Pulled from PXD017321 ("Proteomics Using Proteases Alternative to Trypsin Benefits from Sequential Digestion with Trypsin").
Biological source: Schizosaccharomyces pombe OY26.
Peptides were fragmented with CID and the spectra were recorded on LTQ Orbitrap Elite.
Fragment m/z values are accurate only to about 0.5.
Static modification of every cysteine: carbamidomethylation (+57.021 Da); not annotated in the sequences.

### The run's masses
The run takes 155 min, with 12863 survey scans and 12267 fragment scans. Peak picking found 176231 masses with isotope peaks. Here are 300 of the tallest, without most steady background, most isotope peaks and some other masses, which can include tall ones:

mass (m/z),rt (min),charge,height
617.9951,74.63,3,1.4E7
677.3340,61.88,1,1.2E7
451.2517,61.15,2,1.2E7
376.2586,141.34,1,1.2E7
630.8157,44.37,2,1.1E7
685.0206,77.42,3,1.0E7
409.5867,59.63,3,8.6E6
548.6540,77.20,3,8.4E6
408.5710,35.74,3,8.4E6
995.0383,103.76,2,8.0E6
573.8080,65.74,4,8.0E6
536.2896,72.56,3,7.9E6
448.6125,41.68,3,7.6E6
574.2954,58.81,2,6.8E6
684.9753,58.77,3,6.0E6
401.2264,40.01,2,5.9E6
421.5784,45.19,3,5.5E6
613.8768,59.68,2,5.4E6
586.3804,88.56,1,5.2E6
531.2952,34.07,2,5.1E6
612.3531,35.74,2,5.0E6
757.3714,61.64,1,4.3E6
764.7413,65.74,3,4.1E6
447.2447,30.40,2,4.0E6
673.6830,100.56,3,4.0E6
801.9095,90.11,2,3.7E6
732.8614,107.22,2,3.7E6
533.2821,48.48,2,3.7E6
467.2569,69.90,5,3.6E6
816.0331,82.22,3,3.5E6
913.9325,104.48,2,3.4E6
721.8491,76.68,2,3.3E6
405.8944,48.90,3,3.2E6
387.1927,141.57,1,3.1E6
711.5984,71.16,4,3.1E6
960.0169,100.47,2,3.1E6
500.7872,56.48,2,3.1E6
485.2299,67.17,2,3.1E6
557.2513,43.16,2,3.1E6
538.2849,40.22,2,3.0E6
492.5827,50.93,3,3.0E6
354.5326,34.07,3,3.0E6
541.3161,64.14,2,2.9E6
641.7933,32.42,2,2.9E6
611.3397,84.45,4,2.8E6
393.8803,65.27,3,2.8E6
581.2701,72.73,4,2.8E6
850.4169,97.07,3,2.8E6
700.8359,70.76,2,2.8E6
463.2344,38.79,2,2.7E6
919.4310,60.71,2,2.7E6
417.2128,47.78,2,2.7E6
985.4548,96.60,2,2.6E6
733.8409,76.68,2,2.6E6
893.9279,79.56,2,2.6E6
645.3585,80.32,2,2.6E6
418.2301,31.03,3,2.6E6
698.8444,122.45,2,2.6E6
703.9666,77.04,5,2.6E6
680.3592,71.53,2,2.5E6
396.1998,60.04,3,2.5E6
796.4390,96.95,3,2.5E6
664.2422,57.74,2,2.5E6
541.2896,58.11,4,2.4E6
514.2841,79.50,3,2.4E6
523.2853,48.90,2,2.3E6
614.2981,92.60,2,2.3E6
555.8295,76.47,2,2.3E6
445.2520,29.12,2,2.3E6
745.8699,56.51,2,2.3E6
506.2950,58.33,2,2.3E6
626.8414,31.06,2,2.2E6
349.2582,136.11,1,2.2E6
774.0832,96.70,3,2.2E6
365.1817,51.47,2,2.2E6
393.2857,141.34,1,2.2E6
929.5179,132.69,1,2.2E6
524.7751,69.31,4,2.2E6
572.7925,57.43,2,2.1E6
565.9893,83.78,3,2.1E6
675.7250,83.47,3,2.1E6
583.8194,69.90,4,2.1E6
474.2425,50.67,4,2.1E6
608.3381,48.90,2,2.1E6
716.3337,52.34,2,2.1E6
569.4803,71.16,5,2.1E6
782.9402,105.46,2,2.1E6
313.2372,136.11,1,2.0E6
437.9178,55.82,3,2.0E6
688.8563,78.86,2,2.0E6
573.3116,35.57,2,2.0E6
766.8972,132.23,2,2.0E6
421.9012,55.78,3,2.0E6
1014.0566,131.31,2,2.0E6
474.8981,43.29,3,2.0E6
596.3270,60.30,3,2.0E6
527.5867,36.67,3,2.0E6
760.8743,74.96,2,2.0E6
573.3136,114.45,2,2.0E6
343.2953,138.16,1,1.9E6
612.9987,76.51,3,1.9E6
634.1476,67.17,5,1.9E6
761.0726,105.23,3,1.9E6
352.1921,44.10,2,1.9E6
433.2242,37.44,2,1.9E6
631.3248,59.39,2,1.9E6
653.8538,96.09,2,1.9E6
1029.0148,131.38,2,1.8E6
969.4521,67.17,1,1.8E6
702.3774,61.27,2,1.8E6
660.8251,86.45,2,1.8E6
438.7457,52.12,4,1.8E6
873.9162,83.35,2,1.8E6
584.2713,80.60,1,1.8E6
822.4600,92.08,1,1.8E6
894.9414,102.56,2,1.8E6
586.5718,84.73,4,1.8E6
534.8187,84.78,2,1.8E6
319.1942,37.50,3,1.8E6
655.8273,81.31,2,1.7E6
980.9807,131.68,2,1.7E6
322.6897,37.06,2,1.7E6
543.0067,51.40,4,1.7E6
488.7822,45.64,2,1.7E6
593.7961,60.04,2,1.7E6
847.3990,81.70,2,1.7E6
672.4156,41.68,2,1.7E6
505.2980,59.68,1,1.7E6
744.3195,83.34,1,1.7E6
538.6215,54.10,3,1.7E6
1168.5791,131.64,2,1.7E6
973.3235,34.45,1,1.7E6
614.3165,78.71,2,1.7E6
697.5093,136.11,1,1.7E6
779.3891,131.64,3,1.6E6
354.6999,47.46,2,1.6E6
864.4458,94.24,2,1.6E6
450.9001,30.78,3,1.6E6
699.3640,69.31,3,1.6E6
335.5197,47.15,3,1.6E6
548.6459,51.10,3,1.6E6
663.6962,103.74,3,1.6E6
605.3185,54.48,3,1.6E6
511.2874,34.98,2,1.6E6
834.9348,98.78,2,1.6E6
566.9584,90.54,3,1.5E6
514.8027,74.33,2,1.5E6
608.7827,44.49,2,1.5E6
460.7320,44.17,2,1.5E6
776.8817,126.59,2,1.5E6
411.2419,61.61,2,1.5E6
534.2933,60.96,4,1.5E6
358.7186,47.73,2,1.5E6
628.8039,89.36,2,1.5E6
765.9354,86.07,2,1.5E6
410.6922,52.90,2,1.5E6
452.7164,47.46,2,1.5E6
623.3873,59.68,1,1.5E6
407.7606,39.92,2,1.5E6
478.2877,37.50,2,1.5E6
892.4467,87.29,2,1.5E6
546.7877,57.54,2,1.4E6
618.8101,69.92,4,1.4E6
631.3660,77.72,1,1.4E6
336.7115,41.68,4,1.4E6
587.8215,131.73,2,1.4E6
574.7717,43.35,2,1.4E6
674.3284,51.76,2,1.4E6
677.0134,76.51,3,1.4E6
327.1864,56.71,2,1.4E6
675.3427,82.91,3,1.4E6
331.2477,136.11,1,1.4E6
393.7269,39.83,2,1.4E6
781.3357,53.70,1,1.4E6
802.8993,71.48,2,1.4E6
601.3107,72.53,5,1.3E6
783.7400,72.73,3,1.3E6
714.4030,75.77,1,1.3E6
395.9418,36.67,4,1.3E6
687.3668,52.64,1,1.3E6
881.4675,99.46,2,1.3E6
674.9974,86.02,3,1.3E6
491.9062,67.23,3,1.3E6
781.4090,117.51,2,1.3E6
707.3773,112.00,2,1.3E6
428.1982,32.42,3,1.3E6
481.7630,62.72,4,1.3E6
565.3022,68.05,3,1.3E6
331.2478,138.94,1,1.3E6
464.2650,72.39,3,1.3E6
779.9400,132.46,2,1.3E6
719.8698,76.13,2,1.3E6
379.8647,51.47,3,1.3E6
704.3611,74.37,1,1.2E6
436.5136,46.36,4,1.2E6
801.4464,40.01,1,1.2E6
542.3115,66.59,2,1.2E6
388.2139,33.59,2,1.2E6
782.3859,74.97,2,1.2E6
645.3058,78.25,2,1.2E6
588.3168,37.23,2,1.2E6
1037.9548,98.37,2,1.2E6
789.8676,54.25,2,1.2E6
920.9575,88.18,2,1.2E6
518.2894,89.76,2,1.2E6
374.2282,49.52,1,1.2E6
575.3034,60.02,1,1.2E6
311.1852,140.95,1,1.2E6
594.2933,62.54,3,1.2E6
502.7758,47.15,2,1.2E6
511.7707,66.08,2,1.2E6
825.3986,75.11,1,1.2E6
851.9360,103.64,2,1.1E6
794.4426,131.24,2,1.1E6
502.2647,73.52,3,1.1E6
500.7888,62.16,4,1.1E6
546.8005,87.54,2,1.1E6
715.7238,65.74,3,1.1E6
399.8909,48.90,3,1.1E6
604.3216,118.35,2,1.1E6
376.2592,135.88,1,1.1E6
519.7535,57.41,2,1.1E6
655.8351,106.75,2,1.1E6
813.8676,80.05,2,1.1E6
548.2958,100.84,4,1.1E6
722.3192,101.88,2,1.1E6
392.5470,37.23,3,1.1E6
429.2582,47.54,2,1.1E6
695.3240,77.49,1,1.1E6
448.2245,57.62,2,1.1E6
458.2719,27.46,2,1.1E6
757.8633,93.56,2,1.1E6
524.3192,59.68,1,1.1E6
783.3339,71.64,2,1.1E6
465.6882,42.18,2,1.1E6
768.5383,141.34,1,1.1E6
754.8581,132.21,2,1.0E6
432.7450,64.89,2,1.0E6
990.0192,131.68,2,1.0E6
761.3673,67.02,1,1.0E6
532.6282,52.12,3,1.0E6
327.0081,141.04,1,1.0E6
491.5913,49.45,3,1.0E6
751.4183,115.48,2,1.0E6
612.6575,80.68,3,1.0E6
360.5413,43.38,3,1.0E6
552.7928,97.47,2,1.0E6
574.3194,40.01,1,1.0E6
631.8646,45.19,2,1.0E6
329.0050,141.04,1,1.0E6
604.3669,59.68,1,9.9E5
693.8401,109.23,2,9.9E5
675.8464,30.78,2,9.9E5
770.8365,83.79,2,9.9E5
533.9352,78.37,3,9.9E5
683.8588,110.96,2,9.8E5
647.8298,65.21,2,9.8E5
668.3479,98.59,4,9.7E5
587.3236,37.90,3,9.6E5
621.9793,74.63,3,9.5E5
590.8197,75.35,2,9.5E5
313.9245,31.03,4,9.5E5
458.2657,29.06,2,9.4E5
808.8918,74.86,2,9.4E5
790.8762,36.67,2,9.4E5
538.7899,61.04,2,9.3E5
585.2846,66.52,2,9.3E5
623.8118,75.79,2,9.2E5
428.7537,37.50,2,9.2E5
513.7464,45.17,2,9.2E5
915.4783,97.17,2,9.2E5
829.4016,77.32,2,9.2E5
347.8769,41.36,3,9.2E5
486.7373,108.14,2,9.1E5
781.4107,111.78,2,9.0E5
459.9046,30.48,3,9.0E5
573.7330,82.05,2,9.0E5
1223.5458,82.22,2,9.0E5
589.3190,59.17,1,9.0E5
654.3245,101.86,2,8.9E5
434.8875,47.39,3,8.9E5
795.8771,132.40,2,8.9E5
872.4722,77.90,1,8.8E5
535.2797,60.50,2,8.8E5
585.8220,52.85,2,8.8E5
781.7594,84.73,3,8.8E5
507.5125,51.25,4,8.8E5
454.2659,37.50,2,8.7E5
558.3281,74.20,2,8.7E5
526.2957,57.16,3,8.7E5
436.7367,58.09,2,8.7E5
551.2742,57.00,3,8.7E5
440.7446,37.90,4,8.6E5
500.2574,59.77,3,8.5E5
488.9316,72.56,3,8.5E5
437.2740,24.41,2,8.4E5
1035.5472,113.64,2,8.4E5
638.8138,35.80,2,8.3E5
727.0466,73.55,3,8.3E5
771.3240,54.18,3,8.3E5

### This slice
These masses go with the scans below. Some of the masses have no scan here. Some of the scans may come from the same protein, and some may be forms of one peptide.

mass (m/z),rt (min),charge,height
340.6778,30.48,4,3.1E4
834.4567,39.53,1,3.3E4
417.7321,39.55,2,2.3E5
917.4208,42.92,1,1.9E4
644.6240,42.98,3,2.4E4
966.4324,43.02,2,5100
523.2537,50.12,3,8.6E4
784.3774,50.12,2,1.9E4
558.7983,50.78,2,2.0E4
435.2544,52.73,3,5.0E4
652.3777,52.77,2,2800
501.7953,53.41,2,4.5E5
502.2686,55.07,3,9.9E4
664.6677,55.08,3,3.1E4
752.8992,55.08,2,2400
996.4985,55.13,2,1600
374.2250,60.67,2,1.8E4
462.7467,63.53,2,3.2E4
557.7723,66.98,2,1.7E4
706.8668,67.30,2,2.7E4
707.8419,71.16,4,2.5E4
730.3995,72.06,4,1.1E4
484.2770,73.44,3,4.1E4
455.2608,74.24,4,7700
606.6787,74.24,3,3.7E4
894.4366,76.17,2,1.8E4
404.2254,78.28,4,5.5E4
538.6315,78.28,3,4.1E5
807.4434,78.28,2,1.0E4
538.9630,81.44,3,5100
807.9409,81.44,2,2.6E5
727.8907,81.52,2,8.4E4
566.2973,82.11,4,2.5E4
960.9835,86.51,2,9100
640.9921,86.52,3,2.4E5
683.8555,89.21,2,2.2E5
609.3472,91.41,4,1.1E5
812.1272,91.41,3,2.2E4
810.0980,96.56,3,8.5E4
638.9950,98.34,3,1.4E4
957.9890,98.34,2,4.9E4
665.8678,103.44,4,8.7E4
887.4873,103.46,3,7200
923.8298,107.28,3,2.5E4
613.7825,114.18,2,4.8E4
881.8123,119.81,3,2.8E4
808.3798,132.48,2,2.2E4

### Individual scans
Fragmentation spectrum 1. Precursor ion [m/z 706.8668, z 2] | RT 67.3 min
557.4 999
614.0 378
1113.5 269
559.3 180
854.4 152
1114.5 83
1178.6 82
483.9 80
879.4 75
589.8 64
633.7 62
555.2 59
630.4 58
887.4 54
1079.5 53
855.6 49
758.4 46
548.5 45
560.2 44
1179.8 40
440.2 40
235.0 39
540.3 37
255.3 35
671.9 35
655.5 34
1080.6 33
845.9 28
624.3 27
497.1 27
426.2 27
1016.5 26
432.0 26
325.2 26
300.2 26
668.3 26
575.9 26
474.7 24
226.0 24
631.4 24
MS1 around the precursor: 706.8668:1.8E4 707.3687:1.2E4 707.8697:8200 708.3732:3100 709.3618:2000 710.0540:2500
Best hit: SVLPEEKAPQVSE
Assignment confidence: 99%
Not ruled out: none found
Protein: Amino acid transporter 1 (aat1, Q9P5N2)
Ion assignments:
y2	235.0
b3	300.2
y10²⁺	557.4
y5	559.3
y5 M+1	560.2
y11²⁺	614.0
y7	758.4
b8	854.4
b8 M+1	855.6
y8	887.4
y9	1016.5
b10	1079.5
b10 M+1	1080.6
y10	1113.5
y10 M+1	1114.5
b11	1178.6
b11 M+1	1179.8

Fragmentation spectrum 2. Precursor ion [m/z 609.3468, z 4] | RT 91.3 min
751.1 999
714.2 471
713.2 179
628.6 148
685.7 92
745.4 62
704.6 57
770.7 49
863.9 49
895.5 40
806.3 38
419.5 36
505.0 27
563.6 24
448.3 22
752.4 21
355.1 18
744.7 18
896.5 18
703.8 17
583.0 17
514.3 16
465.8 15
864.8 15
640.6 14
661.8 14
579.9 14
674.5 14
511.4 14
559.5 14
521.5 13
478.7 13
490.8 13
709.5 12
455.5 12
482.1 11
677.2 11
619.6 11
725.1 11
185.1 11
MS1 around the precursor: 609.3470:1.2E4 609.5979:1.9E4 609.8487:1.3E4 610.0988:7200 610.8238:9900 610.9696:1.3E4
Best hit: ALLGRVVDALGNPIDGKGPIKTTE
Assignment confidence: 99%
Not ruled out: none found
Protein: ATP synthase subunit alpha, mitochondrial (atp1, P24487)
Ion assignments:
y12³⁺	419.5
b9²⁺	448.3
b10²⁺	505.0
y12²⁺	628.6
y13²⁺	685.7
y21³⁺	713.2
y14²⁺	714.2
y7	745.4
y22³⁺	751.1
y15²⁺	770.7
y17²⁺	863.9
b9	895.5
b9 M+1	896.5

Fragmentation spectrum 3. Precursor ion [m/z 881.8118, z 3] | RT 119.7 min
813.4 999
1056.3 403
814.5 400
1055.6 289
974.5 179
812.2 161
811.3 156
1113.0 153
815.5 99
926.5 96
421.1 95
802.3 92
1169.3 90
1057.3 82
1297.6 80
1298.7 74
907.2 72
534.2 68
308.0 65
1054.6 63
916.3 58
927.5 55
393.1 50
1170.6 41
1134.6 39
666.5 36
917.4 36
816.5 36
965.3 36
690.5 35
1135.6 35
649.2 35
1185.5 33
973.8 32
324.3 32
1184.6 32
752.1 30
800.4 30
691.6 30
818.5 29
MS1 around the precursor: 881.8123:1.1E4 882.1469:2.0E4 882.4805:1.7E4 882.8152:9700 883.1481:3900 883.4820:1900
Best hit: [Gln->pyro-Glu]-QVPLIYCGVKGYLDKIPVDRVVE
Assignment confidence: 90%
Not ruled out: none found
Protein: ATP synthase subunit alpha, mitochondrial (atp1, P24487)
Ion assignments:
b3	308.0
a4	393.1
b4	421.1
b5	534.2
y13²⁺	752.1
y7	813.4
y7 M+1	814.5
y8	926.5
y8 M+1	927.5
y17²⁺	974.5
y9	1054.6
y18²⁺	1055.6

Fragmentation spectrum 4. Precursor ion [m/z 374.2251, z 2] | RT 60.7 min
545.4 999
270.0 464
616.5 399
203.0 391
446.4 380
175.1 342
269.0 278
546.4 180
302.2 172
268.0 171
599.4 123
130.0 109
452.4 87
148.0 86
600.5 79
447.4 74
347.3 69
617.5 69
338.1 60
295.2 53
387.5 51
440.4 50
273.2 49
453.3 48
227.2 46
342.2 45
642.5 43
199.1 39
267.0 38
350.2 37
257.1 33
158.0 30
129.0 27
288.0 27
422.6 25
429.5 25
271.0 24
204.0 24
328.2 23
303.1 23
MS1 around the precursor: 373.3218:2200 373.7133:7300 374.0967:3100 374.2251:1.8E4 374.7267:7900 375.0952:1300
Best hit: unassigned

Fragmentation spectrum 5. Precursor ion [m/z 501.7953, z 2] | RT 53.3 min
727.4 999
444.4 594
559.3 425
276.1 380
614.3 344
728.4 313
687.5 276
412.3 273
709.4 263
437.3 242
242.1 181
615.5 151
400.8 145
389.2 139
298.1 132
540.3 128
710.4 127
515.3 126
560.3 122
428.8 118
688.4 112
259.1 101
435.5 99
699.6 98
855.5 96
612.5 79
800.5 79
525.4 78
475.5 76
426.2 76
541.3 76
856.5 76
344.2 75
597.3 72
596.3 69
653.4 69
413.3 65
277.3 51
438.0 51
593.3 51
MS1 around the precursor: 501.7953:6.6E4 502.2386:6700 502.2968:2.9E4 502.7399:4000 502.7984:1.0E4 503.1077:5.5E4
Best hit: DSLKAVIKE
Assignment confidence: 99%
Not ruled out: none found
Protein: ATP synthase subunit alpha, mitochondrial (atp1, P24487)
Ion assignments:
y2-NH3	259.1
y2	276.1
b3-H2O	298.1
y6²⁺	344.2
y3	389.2
y7²⁺	400.8
b4-H2O	426.2
y8²⁺	444.4
b5	515.3
y5	559.3
y5 M+1	560.3
b6-H2O	596.3
b6-NH3	597.3
b6	614.3
b6 M+1	615.5
y6	687.5
y6 M+1	688.4
b7-H2O	709.4
b7	727.4
b7 M+1	728.4
y7	800.5
b8	855.5

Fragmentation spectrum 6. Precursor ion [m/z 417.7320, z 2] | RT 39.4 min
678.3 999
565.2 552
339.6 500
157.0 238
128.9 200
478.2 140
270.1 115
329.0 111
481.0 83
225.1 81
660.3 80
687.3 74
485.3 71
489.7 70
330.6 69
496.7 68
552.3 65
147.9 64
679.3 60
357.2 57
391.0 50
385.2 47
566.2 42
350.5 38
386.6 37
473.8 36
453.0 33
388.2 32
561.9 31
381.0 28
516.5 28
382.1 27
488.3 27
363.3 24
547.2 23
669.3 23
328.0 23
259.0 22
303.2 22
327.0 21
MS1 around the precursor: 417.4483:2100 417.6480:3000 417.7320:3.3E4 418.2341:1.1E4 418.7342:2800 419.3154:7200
Best hit: GVLSKTTE
Assignment confidence: 99%
Not ruled out: none found
Protein: ATP synthase subunit alpha, mitochondrial (atp1, P24487)
Ion assignments:
a2	128.9
y1	147.9
b2	157.0
b3	270.1
y6²⁺	339.6
b4	357.2
y4	478.2
b5	485.3
y5-H2O	547.2
y5	565.2
y5 M+1	566.2
y6-H2O	660.3
b7-H2O	669.3
y6	678.3
y6 M+1	679.3
b7	687.3

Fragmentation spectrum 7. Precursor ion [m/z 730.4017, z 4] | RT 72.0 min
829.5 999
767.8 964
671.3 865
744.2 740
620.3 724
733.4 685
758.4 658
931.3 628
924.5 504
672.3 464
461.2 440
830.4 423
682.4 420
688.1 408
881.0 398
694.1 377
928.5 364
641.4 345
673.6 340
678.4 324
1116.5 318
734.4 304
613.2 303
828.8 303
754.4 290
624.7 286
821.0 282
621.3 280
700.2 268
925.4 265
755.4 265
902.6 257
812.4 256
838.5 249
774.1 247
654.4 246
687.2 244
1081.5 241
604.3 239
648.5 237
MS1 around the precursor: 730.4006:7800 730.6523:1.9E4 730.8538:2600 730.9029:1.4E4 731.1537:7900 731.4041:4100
Best hit: KAASFDIPNKSTIISTKSTVASPIKANE
Assignment confidence: 99%
Not ruled out: none found
Protein: CRAL-TRIO domain-containing protein C23B6.04c (SPCC23B6.04c, Q9UU99)
Ion assignments:
y4	461.2
b6	620.3
b6 M+1	621.3
y6-NH3	654.4
y6	671.3
y6 M+1	672.3
b13²⁺	687.2
b7	733.4
b7 M+1	734.4
y7	758.4
b8-H2O	812.4
y16-H2O²⁺	821.0
y8	829.5
y9	928.5
b21²⁺	1081.5
y11	1116.5

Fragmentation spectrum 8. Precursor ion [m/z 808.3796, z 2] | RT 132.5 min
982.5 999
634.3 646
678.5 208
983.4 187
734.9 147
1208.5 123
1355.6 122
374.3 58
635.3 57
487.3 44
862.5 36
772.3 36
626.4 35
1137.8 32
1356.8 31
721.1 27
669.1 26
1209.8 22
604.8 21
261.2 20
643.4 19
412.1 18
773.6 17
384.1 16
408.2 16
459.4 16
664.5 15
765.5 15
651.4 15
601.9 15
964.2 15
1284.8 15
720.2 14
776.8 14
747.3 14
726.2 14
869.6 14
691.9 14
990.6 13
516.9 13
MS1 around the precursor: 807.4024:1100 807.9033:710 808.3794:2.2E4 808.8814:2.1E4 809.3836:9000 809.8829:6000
Best hit: [Acetyl]-SDSFFKDIPEFLE
Assignment confidence: 99%
Not ruled out: none found
Protein: Uncharacterized protein C31F10.16 (SPBC31F10.16, P87317)
Ion assignments:
y2	261.2
y3	408.2
b10²⁺	604.8
b5	626.4
y5	634.3
y5 M+1	635.3
b11²⁺	678.5
b12²⁺ or y12-H2O²⁺	734.9
y7	862.5
b8	982.5
b8 M+1	983.4
y9	1137.8
b10	1208.5
b11	1355.6
b11 M+1	1356.8

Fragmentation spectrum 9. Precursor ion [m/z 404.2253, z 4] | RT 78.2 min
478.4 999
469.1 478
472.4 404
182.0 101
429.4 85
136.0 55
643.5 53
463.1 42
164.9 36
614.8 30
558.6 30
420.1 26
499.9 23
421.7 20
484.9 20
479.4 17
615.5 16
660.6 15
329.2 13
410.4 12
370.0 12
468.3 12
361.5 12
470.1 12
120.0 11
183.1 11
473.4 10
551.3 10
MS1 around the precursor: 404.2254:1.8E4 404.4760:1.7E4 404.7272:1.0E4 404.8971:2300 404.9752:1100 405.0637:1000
Best hit: ARAKDAGGKILGFFY
Assignment confidence: 90%
Not ruled out: none found
Protein: Small ribosomal subunit protein uS8A (rps2201, P0CT58)
Ion assignments:
Imm-Y	136.0
y1	182.0
b13³⁺	429.4
y13³⁺	463.1
y8²⁺ or b14-H2O³⁺	472.4
b14³⁺	478.4
b13²⁺	643.5

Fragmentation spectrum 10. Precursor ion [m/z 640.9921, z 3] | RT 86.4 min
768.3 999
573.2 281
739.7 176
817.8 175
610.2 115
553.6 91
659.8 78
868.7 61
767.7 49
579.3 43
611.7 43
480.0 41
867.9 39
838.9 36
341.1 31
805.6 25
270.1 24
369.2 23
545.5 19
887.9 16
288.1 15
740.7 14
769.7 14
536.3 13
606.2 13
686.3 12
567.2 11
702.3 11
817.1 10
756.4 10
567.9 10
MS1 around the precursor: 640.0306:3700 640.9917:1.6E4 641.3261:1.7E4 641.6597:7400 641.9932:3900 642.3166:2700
Best hit: ADTVGCVLFGNDRLVRE
Assignment confidence: 99%
Not ruled out: none found
Protein: ATP synthase subunit alpha, mitochondrial (atp1, P24487)
Ion assignments:
b3-H2O	270.1
y8²⁺	480.0
y9²⁺	553.6
y15-H2O³⁺	573.2
y10²⁺	610.2
y11²⁺	659.8
y12²⁺	739.7
y13²⁺	768.3
y14²⁺	817.8
y15²⁺	867.9

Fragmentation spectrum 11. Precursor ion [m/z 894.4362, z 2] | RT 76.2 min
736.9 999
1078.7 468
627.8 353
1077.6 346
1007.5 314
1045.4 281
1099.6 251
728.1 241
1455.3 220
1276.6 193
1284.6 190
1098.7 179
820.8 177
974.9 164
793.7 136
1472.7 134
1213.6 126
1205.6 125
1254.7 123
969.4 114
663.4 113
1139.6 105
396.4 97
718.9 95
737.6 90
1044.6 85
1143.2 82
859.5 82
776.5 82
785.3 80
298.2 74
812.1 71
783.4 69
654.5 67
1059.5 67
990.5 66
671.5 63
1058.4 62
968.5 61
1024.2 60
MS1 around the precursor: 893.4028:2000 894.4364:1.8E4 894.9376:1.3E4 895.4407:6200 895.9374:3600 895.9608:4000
Best hit: DSIPVAQSTKADAGLDAE
Assignment confidence: 99%
Not ruled out: none found
Protein: CRAL-TRIO domain-containing protein C23B6.04c (SPCC23B6.04c, Q9UU99)
Ion assignments:
b3-H2O	298.2
b14²⁺	671.5
b15²⁺ or y15-H2O²⁺	728.1
y15²⁺	736.9
y16²⁺	793.7
b17-H2O²⁺	812.1
y10	990.5
y11-H2O	1059.5
y11	1077.6
b11	1098.7
y12	1205.6
b12	1213.6
y13	1276.6
b13	1284.6
y15	1472.7

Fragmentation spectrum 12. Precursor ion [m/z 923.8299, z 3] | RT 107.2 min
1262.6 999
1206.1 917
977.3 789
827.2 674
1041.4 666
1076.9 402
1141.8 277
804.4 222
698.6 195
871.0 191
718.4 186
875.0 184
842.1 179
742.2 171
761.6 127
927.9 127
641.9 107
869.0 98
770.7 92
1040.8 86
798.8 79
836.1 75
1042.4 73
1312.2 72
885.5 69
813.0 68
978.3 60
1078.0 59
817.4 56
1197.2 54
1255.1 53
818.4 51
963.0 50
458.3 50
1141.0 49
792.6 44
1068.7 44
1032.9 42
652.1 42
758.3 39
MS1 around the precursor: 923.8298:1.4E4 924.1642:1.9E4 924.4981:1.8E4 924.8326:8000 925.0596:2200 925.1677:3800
Best hit: SGRVLSIGDGIARISGLSNVQAEELVE
Assignment confidence: 99%
Not ruled out: none found
Protein: ATP synthase subunit alpha, mitochondrial (atp1, P24487)
Ion assignments:
b13²⁺	641.9
b14²⁺	698.6
b22³⁺	718.4
b15²⁺	742.2
b16-H2O²⁺	761.6
b16²⁺	770.7
b24³⁺	804.4
y7	817.4
b17²⁺	827.2
b25³⁺	842.1
b18²⁺	871.0
b26³⁺	875.0
b9	885.5
b19²⁺	927.9
b20²⁺	977.3
b21²⁺	1041.4
b22²⁺	1076.9
b24²⁺	1206.1
b25²⁺	1262.6

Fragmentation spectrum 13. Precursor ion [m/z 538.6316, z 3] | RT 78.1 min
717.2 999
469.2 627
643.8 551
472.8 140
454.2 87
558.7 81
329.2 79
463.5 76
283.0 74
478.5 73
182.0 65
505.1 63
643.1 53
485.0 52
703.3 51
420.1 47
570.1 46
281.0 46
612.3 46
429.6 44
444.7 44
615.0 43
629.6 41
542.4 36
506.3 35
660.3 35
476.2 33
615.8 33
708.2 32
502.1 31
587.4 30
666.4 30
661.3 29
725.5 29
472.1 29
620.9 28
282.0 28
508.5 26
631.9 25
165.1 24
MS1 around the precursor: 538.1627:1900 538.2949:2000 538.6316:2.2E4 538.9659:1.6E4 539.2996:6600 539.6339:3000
Best hit: ARAKDAGGKILGFFY
Assignment confidence: 99%
Not ruled out: none found
Protein: Small ribosomal subunit protein uS8A (rps2201, P0CT58)
Ion assignments:
y1	182.0
y2	329.2
y8²⁺	472.8
b10²⁺	485.0
b5	542.4
b13²⁺	643.8
b14²⁺	717.2

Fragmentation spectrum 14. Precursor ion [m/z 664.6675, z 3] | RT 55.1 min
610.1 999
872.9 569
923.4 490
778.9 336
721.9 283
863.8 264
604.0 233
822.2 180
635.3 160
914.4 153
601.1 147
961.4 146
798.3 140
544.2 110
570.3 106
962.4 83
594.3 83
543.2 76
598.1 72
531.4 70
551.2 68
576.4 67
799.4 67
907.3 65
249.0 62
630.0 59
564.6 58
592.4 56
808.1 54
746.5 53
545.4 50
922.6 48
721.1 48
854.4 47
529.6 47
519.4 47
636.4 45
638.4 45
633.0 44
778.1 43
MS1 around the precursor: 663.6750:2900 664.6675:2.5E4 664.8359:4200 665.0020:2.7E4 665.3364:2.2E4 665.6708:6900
Best hit: AAAKSDSKLNVDQINSTTE
Assignment confidence: 99%
Not ruled out: none found
Protein: CRAL-TRIO domain-containing protein C23B6.04c (SPCC23B6.04c, Q9UU99)
Ion assignments:
y2	249.0
b11²⁺	543.2
b6	544.2
b6 M+1	545.4
y5	551.2
b12²⁺	601.1
y18-H2O³⁺ or y18-NH3³⁺	635.3
b16²⁺	822.2
b17-H2O²⁺ or b17-NH3²⁺	863.8
b17²⁺	872.9
y8	907.3
b18-NH3²⁺ or b18-H2O²⁺	914.4
b18²⁺	923.4
y18²⁺	961.4

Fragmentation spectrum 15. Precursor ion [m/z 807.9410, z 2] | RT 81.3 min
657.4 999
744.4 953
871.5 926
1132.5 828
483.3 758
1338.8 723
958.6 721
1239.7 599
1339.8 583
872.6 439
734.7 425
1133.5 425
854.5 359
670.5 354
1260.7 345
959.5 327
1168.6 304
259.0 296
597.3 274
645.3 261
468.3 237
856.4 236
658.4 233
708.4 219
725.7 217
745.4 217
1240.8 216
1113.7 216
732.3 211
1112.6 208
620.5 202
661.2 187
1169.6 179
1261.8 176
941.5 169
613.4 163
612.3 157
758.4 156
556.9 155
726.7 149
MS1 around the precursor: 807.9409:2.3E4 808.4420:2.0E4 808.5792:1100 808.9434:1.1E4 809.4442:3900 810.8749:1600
Best hit: LLKQPQYSPLAVEE
Assignment confidence: 99%
Not ruled out: none found
Protein: ATP synthase subunit alpha, mitochondrial (atp1, P24487)
Ion assignments:
b4	483.3
b11²⁺	620.5
y6	657.4
y6 M+1	658.4
b6	708.4
b13²⁺	734.7
y7	744.4
y7 M+1	745.4
b7-NH3	854.5
b7	871.5
b7 M+1	872.6
b8-NH3	941.5
b8	958.6
b8 M+1	959.5
y10	1132.5
y10 M+1	1133.5
b10	1168.6
b10 M+1	1169.6
b11	1239.7
b11 M+1	1240.8
y11	1260.7
y11 M+1	1261.8
b12	1338.8
b12 M+1	1339.8

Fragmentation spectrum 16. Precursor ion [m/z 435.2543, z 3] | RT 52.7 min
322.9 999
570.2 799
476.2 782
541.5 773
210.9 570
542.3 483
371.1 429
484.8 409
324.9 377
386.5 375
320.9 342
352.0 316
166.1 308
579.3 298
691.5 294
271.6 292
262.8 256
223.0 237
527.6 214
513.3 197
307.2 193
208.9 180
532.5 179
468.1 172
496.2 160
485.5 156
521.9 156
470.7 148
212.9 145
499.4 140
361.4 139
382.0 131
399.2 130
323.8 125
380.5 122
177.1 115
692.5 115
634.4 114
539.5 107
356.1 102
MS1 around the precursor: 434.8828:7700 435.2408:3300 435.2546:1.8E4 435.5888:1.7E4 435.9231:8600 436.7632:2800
Best hit: ARAKDAGGKILGF
Assignment confidence: 99%
Not ruled out: none found
Protein: Small ribosomal subunit protein uS8A (rps2201, P0CT58)
Ion assignments:
y1	166.1
y2	223.0
b5²⁺	271.6
b6²⁺	307.2
b11³⁺	361.4
b12³⁺	380.5
y8²⁺	382.0
b10²⁺	484.8
b11-H2O²⁺	532.5
b11²⁺	541.5
b12²⁺	570.2
y6	634.4
y7	691.5
y7 M+1	692.5

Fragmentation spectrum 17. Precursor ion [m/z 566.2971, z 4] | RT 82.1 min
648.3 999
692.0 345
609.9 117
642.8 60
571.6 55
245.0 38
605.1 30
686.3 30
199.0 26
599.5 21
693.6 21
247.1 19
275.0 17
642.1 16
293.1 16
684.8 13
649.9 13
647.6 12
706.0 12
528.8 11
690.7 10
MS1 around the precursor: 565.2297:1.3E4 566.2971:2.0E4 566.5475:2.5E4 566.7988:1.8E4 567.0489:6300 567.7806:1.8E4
Best hit: unassigned

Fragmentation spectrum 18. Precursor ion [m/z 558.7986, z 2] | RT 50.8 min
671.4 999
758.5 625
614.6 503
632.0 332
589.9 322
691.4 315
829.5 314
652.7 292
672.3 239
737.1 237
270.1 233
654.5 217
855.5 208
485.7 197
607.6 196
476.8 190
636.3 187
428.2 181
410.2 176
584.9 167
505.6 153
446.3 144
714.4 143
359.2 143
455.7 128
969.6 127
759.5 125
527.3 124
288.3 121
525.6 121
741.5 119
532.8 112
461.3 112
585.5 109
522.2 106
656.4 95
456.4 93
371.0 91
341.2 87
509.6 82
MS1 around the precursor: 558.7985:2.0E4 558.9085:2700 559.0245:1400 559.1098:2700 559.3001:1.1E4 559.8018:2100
Relative to scan 7, the neutral mass is about 1802.00 Da lighter. Recurring here: that scan's y4, y6, y7 and y8.
Best hit: STVASPIKANE
Assignment confidence: 99%
Not ruled out: none found
Protein: CRAL-TRIO domain-containing protein C23B6.04c (SPCC23B6.04c, Q9UU99)
Ion assignments:
b4-H2O	341.2
b4	359.2
b5-H2O	428.2
b5	446.3
y4	461.3
b7	656.4
y6	671.4
y6 M+1	672.3
y7-NH3	741.5
y7	758.5
y7 M+1	759.5
y8	829.5
b9	855.5
b10	969.6

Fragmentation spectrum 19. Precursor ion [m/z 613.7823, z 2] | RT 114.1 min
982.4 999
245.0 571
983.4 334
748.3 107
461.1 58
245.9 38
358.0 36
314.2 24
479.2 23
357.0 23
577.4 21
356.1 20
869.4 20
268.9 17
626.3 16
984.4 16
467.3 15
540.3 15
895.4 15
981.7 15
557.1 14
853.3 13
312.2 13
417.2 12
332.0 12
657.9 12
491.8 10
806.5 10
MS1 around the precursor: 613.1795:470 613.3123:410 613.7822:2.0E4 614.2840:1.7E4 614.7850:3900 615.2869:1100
Best hit: [Acetyl]-SDSFFKDIPE
Assignment confidence: 99%
Not ruled out: none found
Protein: Uncharacterized protein C31F10.16 (SPBC31F10.16, P87317)
Ion assignments:
y2 or b2	245.0
b3-H2O	314.2
y3	358.0
b4-H2O	461.1
b4	479.2
y6	748.3
y8	982.4
y8 M+1	983.4

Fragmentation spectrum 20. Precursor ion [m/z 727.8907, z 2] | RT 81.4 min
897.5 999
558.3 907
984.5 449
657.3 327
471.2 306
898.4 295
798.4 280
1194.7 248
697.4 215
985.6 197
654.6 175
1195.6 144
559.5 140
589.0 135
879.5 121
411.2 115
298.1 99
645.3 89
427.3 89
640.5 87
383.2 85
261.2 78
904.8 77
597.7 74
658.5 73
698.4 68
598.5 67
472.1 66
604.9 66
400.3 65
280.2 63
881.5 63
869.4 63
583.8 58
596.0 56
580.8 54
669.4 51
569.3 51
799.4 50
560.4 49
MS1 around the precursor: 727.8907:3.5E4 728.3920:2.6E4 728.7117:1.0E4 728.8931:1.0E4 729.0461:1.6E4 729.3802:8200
Best hit: AEKAAPTEVPSILE
Assignment confidence: 99%
Not ruled out: none found
Protein: ATP synthase subunit alpha, mitochondrial (atp1, P24487)
Ion assignments:
y2	261.2
b4-NH3	383.2
b4	400.3
b5	471.2
b5 M+1	472.1
y5	558.3
y5 M+1	559.5
b13²⁺	654.6
y6	657.3
y6 M+1	658.5
b7	669.4
b8	798.4
b8 M+1	799.4
b9-H2O	879.5
b9	897.5
b9 M+1	898.4
y9	984.5
y9 M+1	985.6
b12	1194.7
b12 M+1	1195.6

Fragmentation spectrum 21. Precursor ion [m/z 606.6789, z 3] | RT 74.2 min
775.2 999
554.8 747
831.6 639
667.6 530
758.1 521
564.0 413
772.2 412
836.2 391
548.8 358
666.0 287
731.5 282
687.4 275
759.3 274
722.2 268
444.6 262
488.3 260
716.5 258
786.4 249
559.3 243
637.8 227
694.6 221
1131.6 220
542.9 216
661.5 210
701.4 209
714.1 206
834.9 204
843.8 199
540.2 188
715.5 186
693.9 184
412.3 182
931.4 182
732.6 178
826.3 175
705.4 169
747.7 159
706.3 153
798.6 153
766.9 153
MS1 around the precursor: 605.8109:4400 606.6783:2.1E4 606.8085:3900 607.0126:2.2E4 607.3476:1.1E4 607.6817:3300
Best hit: GVLSKTTEDSLKAVIKE
Assignment confidence: 99%
Not ruled out: none found
Protein: ATP synthase subunit alpha, mitochondrial (atp1, P24487)
Ion assignments:
y4	488.3
y15³⁺	554.8
y5	559.3
b13²⁺	666.0
y12²⁺	667.6
y6 or b7	687.4
b14²⁺	715.5
y13²⁺	731.5
b15²⁺	772.2
y14²⁺	775.2
y15²⁺	831.6
b16²⁺	836.2
b9	931.4
y10 or b11	1131.6

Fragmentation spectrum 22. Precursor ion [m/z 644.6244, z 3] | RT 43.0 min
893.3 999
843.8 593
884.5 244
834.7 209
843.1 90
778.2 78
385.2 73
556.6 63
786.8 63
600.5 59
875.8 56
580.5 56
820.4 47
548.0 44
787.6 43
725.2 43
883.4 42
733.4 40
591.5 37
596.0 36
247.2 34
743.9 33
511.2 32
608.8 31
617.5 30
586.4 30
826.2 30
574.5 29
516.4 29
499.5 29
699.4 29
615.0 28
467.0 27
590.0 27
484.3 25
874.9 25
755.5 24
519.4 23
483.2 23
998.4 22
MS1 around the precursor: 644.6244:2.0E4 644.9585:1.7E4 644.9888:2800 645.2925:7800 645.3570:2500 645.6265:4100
Best hit: SGSDHPSSQDNSSKASLVE
Assignment confidence: 99%
Not ruled out: none found
Protein: CRAL-TRIO domain-containing protein C23B6.04c (SPCC23B6.04c, Q9UU99)
Ion assignments:
y2	247.2
b5	484.3
y14²⁺	725.2
y7	733.4
b8	755.5
b16²⁺	786.8
y8	820.4
b17-H2O²⁺ or b17-NH3²⁺	834.7
b17²⁺	843.8
b9	883.4
b18²⁺	893.3
b10	998.4

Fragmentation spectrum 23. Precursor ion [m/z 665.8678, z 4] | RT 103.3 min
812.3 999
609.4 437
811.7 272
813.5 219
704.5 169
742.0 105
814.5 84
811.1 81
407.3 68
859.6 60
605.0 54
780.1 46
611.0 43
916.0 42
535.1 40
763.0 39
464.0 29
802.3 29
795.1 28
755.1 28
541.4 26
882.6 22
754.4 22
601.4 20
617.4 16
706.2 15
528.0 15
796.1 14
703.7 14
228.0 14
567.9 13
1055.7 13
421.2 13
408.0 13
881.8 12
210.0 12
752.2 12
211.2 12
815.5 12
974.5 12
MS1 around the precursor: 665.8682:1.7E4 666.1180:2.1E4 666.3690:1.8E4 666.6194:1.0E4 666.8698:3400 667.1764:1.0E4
Best hit: QVPLIYCGVKGYLDKIPVDRVVE
Assignment confidence: 90%
Not ruled out: none found
Protein: ATP synthase subunit alpha, mitochondrial (atp1, P24487)
Ion assignments:
y7²⁺	407.3
y8²⁺	464.0
y18³⁺	704.5
y19³⁺	742.0
y21³⁺	811.7

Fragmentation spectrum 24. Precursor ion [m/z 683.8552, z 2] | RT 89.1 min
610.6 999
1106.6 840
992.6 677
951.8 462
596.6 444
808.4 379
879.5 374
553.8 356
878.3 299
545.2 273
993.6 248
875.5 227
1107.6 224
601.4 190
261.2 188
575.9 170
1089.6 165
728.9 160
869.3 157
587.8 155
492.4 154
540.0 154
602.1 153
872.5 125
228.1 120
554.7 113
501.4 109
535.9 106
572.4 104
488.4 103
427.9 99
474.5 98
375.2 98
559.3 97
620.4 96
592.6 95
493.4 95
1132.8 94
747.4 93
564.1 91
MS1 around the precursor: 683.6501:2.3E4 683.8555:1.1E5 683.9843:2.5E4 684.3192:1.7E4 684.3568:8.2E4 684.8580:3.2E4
Best hit: FSSGIKGMALNLE
Assignment confidence: 99%
Not ruled out: none found
Protein: ATP synthase subunit alpha, mitochondrial (atp1, P24487)
Ion assignments:
y2	261.2
y3	375.2
y4	488.4
b5	492.4
b11²⁺	553.8
y5	559.3
y12-H2O²⁺ or b12-H2O²⁺	601.4
y12²⁺ or b12²⁺	610.6
b6	620.4
y7	747.4
b8	808.4
y8	875.5
b9	879.5
b10	992.6
b10 M+1	993.6
b11-NH3	1089.6
b11	1106.6
b11 M+1	1107.6
y11	1132.8

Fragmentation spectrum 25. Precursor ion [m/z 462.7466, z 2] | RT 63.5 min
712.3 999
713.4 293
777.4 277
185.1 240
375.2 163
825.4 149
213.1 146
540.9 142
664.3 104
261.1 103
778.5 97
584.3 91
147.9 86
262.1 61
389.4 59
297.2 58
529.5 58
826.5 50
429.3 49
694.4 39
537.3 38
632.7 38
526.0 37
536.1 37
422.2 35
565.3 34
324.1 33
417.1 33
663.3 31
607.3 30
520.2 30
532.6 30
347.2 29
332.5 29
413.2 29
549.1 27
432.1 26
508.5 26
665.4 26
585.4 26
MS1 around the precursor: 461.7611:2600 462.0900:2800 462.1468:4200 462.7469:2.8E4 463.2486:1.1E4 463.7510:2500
Best hit: VLKYCLE
Assignment confidence: 99%
Not ruled out: none found
Protein: CRAL-TRIO domain-containing protein C23B6.04c (SPCC23B6.04c, Q9UU99)
Ion assignments:
y1	147.9
a2	185.1
b2	213.1
y2	261.1
b3-NH3	324.1
y6²⁺	413.2
y4	584.3
y4 M+1	585.4
b5	664.3
b5 M+1	665.4
y5-H2O	694.4
y5	712.3
y5 M+1	713.4
b6	777.4
b6 M+1	778.5
y6	825.4
y6 M+1	826.5

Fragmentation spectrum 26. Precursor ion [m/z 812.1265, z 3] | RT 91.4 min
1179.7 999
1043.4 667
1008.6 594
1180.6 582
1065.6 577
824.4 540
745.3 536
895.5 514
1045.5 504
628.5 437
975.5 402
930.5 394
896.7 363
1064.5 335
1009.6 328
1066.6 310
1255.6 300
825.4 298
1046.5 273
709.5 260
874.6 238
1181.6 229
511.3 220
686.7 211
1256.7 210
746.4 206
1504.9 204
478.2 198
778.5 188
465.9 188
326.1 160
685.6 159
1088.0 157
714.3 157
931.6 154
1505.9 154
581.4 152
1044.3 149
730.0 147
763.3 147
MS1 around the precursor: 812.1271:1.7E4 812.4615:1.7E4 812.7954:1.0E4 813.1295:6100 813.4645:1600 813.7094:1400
The same neutral mass as scan 2, in a different charge state and at about the same time. The peaks in common include that scan's b9, y7, y12²⁺, y13²⁺ and y14²⁺.
Best hit: ALLGRVVDALGNPIDGKGPIKTTE
Assignment confidence: 99%
Not ruled out: none found
Protein: ATP synthase subunit alpha, mitochondrial (atp1, P24487)
Ion assignments:
y9²⁺	465.9
y4	478.2
b5	511.3
b12-H2O²⁺	581.4
y12²⁺	628.5
y13²⁺	685.6
b14-H2O²⁺ or b14-NH3²⁺	686.7
b7	709.5
y14²⁺	714.3
y7	745.3
y7 M+1	746.4
b23³⁺	763.3
b8	824.4
b8 M+1	825.4
b9	895.5
y9	930.5
y9 M+1	931.6
b10	1008.6
b10 M+1	1009.6
b21²⁺	1043.4
y10	1045.5
y10 M+1	1046.5
b11	1065.6
b11 M+1	1066.6
b12	1179.7
b12 M+1	1180.6
y12	1255.6
y12 M+1	1256.7
b15	1504.9
b15 M+1	1505.9

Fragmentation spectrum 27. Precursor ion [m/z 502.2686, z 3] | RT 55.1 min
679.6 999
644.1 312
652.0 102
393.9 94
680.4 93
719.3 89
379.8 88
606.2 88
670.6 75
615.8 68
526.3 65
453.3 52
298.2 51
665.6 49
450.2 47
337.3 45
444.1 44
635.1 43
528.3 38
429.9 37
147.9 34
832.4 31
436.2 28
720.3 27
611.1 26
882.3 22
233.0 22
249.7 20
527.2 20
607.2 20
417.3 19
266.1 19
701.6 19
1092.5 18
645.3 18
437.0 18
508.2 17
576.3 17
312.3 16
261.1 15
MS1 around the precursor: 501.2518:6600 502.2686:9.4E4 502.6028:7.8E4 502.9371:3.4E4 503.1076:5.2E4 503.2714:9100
Best hit: HKFIPYLRSSGAE
Assignment confidence: 99%
Not ruled out: none found
Protein: ATP synthase subunit alpha, mitochondrial (atp1, P24487)
Ion assignments:
y1	147.9
b2	266.1
b6²⁺	393.9
b4	526.3
b4 M+1	527.2
b8²⁺	528.3
y6	606.2
y6 M+1	607.2
b10²⁺	615.8
b11²⁺	644.1
b12²⁺	679.6
y7	719.3
y7 M+1	720.3
y8	882.3
y10	1092.5

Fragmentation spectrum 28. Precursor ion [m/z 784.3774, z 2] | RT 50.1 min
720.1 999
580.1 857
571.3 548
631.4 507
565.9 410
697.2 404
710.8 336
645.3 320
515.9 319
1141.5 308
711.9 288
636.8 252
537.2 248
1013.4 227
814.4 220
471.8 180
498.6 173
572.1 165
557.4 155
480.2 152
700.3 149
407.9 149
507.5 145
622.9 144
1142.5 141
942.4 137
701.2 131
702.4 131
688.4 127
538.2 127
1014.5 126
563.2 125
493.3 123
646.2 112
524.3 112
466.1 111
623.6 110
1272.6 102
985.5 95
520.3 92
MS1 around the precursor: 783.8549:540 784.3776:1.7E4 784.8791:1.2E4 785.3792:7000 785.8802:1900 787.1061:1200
Best hit: RIRGAYNQAQMME
Assignment confidence: 99%
Not ruled out: none found
Protein: ATP synthase subunit alpha, mitochondrial (atp1, P24487)
Ion assignments:
b4-NH3	466.1
b9²⁺	515.9
y4-H2O	520.3
b5-NH3	537.2
b10²⁺	580.1
b11²⁺	645.3
b6-NH3	700.3
b12²⁺	710.8
b7-NH3	814.4
b8-NH3	942.4
b9-NH3	1013.4
b10-NH3	1141.5
b11-NH3	1272.6

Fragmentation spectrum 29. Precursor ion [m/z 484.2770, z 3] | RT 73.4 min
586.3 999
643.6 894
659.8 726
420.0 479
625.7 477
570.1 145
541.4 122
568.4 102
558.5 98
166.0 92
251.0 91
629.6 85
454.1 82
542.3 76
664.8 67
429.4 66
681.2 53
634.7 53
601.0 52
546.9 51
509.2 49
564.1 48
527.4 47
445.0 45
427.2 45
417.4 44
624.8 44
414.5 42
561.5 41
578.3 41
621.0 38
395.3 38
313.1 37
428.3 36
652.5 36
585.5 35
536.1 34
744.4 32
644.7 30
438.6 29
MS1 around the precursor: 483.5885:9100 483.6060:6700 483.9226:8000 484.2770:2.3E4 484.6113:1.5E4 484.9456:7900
Relative to scan 16, the neutral mass is about 147.07 Da heavier. Shared peaks include scan 16's b11²⁺, b12²⁺ and y1.
Best hit: ARAKDAGGKILGFF
Assignment confidence: 99%
Not ruled out: none found
Protein: Small ribosomal subunit protein uS8A (rps2201, P0CT58)
Ion assignments:
y1	166.0
y2	313.1
y8²⁺	420.0
b4	427.2
b11²⁺	541.4
b12²⁺	570.1
y5-H2O	578.3
b13²⁺	643.6

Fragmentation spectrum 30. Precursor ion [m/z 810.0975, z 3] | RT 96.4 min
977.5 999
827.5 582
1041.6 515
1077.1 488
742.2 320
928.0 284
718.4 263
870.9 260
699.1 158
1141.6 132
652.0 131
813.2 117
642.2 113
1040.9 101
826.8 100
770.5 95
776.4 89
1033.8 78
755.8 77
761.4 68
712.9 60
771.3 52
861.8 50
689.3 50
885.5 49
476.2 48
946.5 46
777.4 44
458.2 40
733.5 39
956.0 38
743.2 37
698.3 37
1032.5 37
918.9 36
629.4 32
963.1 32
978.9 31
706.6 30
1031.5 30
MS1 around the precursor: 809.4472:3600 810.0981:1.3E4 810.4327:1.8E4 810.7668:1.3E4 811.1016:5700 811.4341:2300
Relative to scan 12, the neutral mass is about 341.20 Da lighter. Recurring here: scan 12's b15²⁺, b17²⁺, b18²⁺, b19²⁺, b20²⁺, b21²⁺, b22²⁺ and b22³⁺. Shifted by that mass: scan 12's y7 to 476.2 (y4 here).
Best hit: SGRVLSIGDGIARISGLSNVQAEE
Assignment confidence: 99%
Not ruled out: none found
Protein: ATP synthase subunit alpha, mitochondrial (atp1, P24487)
Ion assignments:
y4-H2O	458.2
y4	476.2
b13²⁺	642.2
y12²⁺	652.0
y6	689.3
b22³⁺	718.4
b15²⁺	742.2
b8 or b16²⁺	770.5
y7	776.4
y7 M+1	777.4
b17²⁺	827.5
b18²⁺	870.9
b9	885.5
b19²⁺	928.0
y9	946.5
b20²⁺	977.5
b21²⁺	1040.9
b22²⁺	1077.1

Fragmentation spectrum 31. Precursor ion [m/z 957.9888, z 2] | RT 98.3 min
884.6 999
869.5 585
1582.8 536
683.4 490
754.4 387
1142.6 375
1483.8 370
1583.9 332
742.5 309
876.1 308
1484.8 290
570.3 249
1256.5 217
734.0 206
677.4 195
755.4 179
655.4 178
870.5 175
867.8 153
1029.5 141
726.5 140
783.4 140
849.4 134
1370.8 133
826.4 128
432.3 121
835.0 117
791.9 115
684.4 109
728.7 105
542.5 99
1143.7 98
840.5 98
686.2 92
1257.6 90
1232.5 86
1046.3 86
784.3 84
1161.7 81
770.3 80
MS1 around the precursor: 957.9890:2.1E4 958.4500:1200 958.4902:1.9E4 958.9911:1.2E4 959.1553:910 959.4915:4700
Best hit: VRQSVLADCLNNIVNAE
Assignment confidence: 99%
Not ruled out: none found
Protein: Small ribosomal subunit protein uS8A (rps2201, P0CT58)
Ion assignments:
y4	432.3
b5	570.3
a6	655.4
b6	683.4
b6 M+1	684.4
a7	726.5
b13²⁺	742.5
b7	754.4
b8	869.5
b8 M+1	870.5
b16²⁺	884.6
b9	1029.5
b10	1142.6
b10 M+1	1143.7
y10	1161.7
y11	1232.5
b11	1256.5
b11 M+1	1257.6
b12	1370.8
b13	1483.8
b13 M+1	1484.8
b14	1582.8
b14 M+1	1583.9

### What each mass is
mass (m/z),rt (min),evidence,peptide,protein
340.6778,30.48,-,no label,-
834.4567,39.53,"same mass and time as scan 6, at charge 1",GVLSKTTE,atp1
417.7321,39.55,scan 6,GVLSKTTE,atp1
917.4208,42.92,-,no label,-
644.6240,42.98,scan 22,SGSDHPSSQDNSSKASLVE,SPCC23B6.04c
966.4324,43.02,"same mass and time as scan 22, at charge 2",SGSDHPSSQDNSSKASLVE,SPCC23B6.04c
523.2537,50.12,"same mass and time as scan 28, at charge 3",RIRGAYNQAQMME,atp1
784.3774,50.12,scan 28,RIRGAYNQAQMME,atp1
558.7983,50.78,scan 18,STVASPIKANE,SPCC23B6.04c
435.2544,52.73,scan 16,ARAKDAGGKILGF,rps2201
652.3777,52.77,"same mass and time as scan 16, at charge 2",ARAKDAGGKILGF,rps2201
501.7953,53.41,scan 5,DSLKAVIKE,atp1
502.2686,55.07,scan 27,HKFIPYLRSSGAE,atp1
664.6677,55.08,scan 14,AAAKSDSKLNVDQINSTTE,SPCC23B6.04c
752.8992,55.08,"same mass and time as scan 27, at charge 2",HKFIPYLRSSGAE,atp1
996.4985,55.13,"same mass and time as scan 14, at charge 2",AAAKSDSKLNVDQINSTTE,SPCC23B6.04c
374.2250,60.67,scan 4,no label,-
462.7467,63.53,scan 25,VLKYCLE,SPCC23B6.04c
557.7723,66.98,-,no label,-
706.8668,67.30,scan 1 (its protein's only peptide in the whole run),SVLPEEKAPQVSE,aat1 (rests on one peptide)
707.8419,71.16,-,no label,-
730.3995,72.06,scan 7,KAASFDIPNKSTIISTKSTVASPIKANE,SPCC23B6.04c
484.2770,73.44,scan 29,ARAKDAGGKILGFF,rps2201
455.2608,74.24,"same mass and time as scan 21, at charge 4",GVLSKTTEDSLKAVIKE,atp1
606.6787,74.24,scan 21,GVLSKTTEDSLKAVIKE,atp1
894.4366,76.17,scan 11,DSIPVAQSTKADAGLDAE,SPCC23B6.04c
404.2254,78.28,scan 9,ARAKDAGGKILGFFY,rps2201
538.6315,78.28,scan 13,ARAKDAGGKILGFFY,rps2201
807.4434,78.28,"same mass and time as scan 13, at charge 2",ARAKDAGGKILGFFY,rps2201
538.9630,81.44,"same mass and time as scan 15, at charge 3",LLKQPQYSPLAVEE,atp1
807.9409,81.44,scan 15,LLKQPQYSPLAVEE,atp1
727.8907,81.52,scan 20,AEKAAPTEVPSILE,atp1
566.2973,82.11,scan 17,no label,-
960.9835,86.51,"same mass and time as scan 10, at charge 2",ADTVGCVLFGNDRLVRE,atp1
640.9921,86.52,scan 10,ADTVGCVLFGNDRLVRE,atp1
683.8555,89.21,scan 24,FSSGIKGMALNLE,atp1
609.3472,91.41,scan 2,ALLGRVVDALGNPIDGKGPIKTTE,atp1
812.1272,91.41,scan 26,ALLGRVVDALGNPIDGKGPIKTTE,atp1
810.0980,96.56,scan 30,SGRVLSIGDGIARISGLSNVQAEE,atp1
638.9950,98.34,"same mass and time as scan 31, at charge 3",VRQSVLADCLNNIVNAE,rps2201
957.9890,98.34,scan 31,VRQSVLADCLNNIVNAE,rps2201
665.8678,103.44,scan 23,QVPLIYCGVKGYLDKIPVDRVVE,atp1
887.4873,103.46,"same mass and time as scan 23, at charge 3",QVPLIYCGVKGYLDKIPVDRVVE,atp1
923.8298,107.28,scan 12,SGRVLSIGDGIARISGLSNVQAEELVE,atp1
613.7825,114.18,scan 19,[Acetyl]-SDSFFKDIPE,SPBC31F10.16
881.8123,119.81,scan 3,[Gln->pyro-Glu]-QVPLIYCGVKGYLDKIPVDRVVE,atp1
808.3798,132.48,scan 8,[Acetyl]-SDSFFKDIPEFLE,SPBC31F10.16

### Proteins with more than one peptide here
- Scans 2, 3, 5, 6, 10, 12, 15, 20, 21, 23, 24, 26, 27, 28 and 30: 13 peptides of ATP synthase subunit alpha, mitochondrial (atp1, P24487). These scans cover residues 28-41, 43-112, 130-153, 455-491, 494-506 and 515-531 of its 536 residues.
- Scans 7, 11, 14, 18, 22 and 25: 6 peptides of CRAL-TRIO domain-containing protein C23B6.04c (SPCC23B6.04c, Q9UU99). These scans cover residues 179-197, 394-412, 522-549, 603-609 and 950-967 of its 1008 residues.
- Scans 8 and 19: 2 peptides of Uncharacterized protein C31F10.16 (SPBC31F10.16, P87317). These scans cover residues 2-14 of its 649 residues.
- Scans 9, 13, 16, 29 and 31: 4 peptides of Small ribosomal subunit protein uS8A (rps2201, P0CT58). These scans cover residues 2-18 and 116-130 of its 130 residues.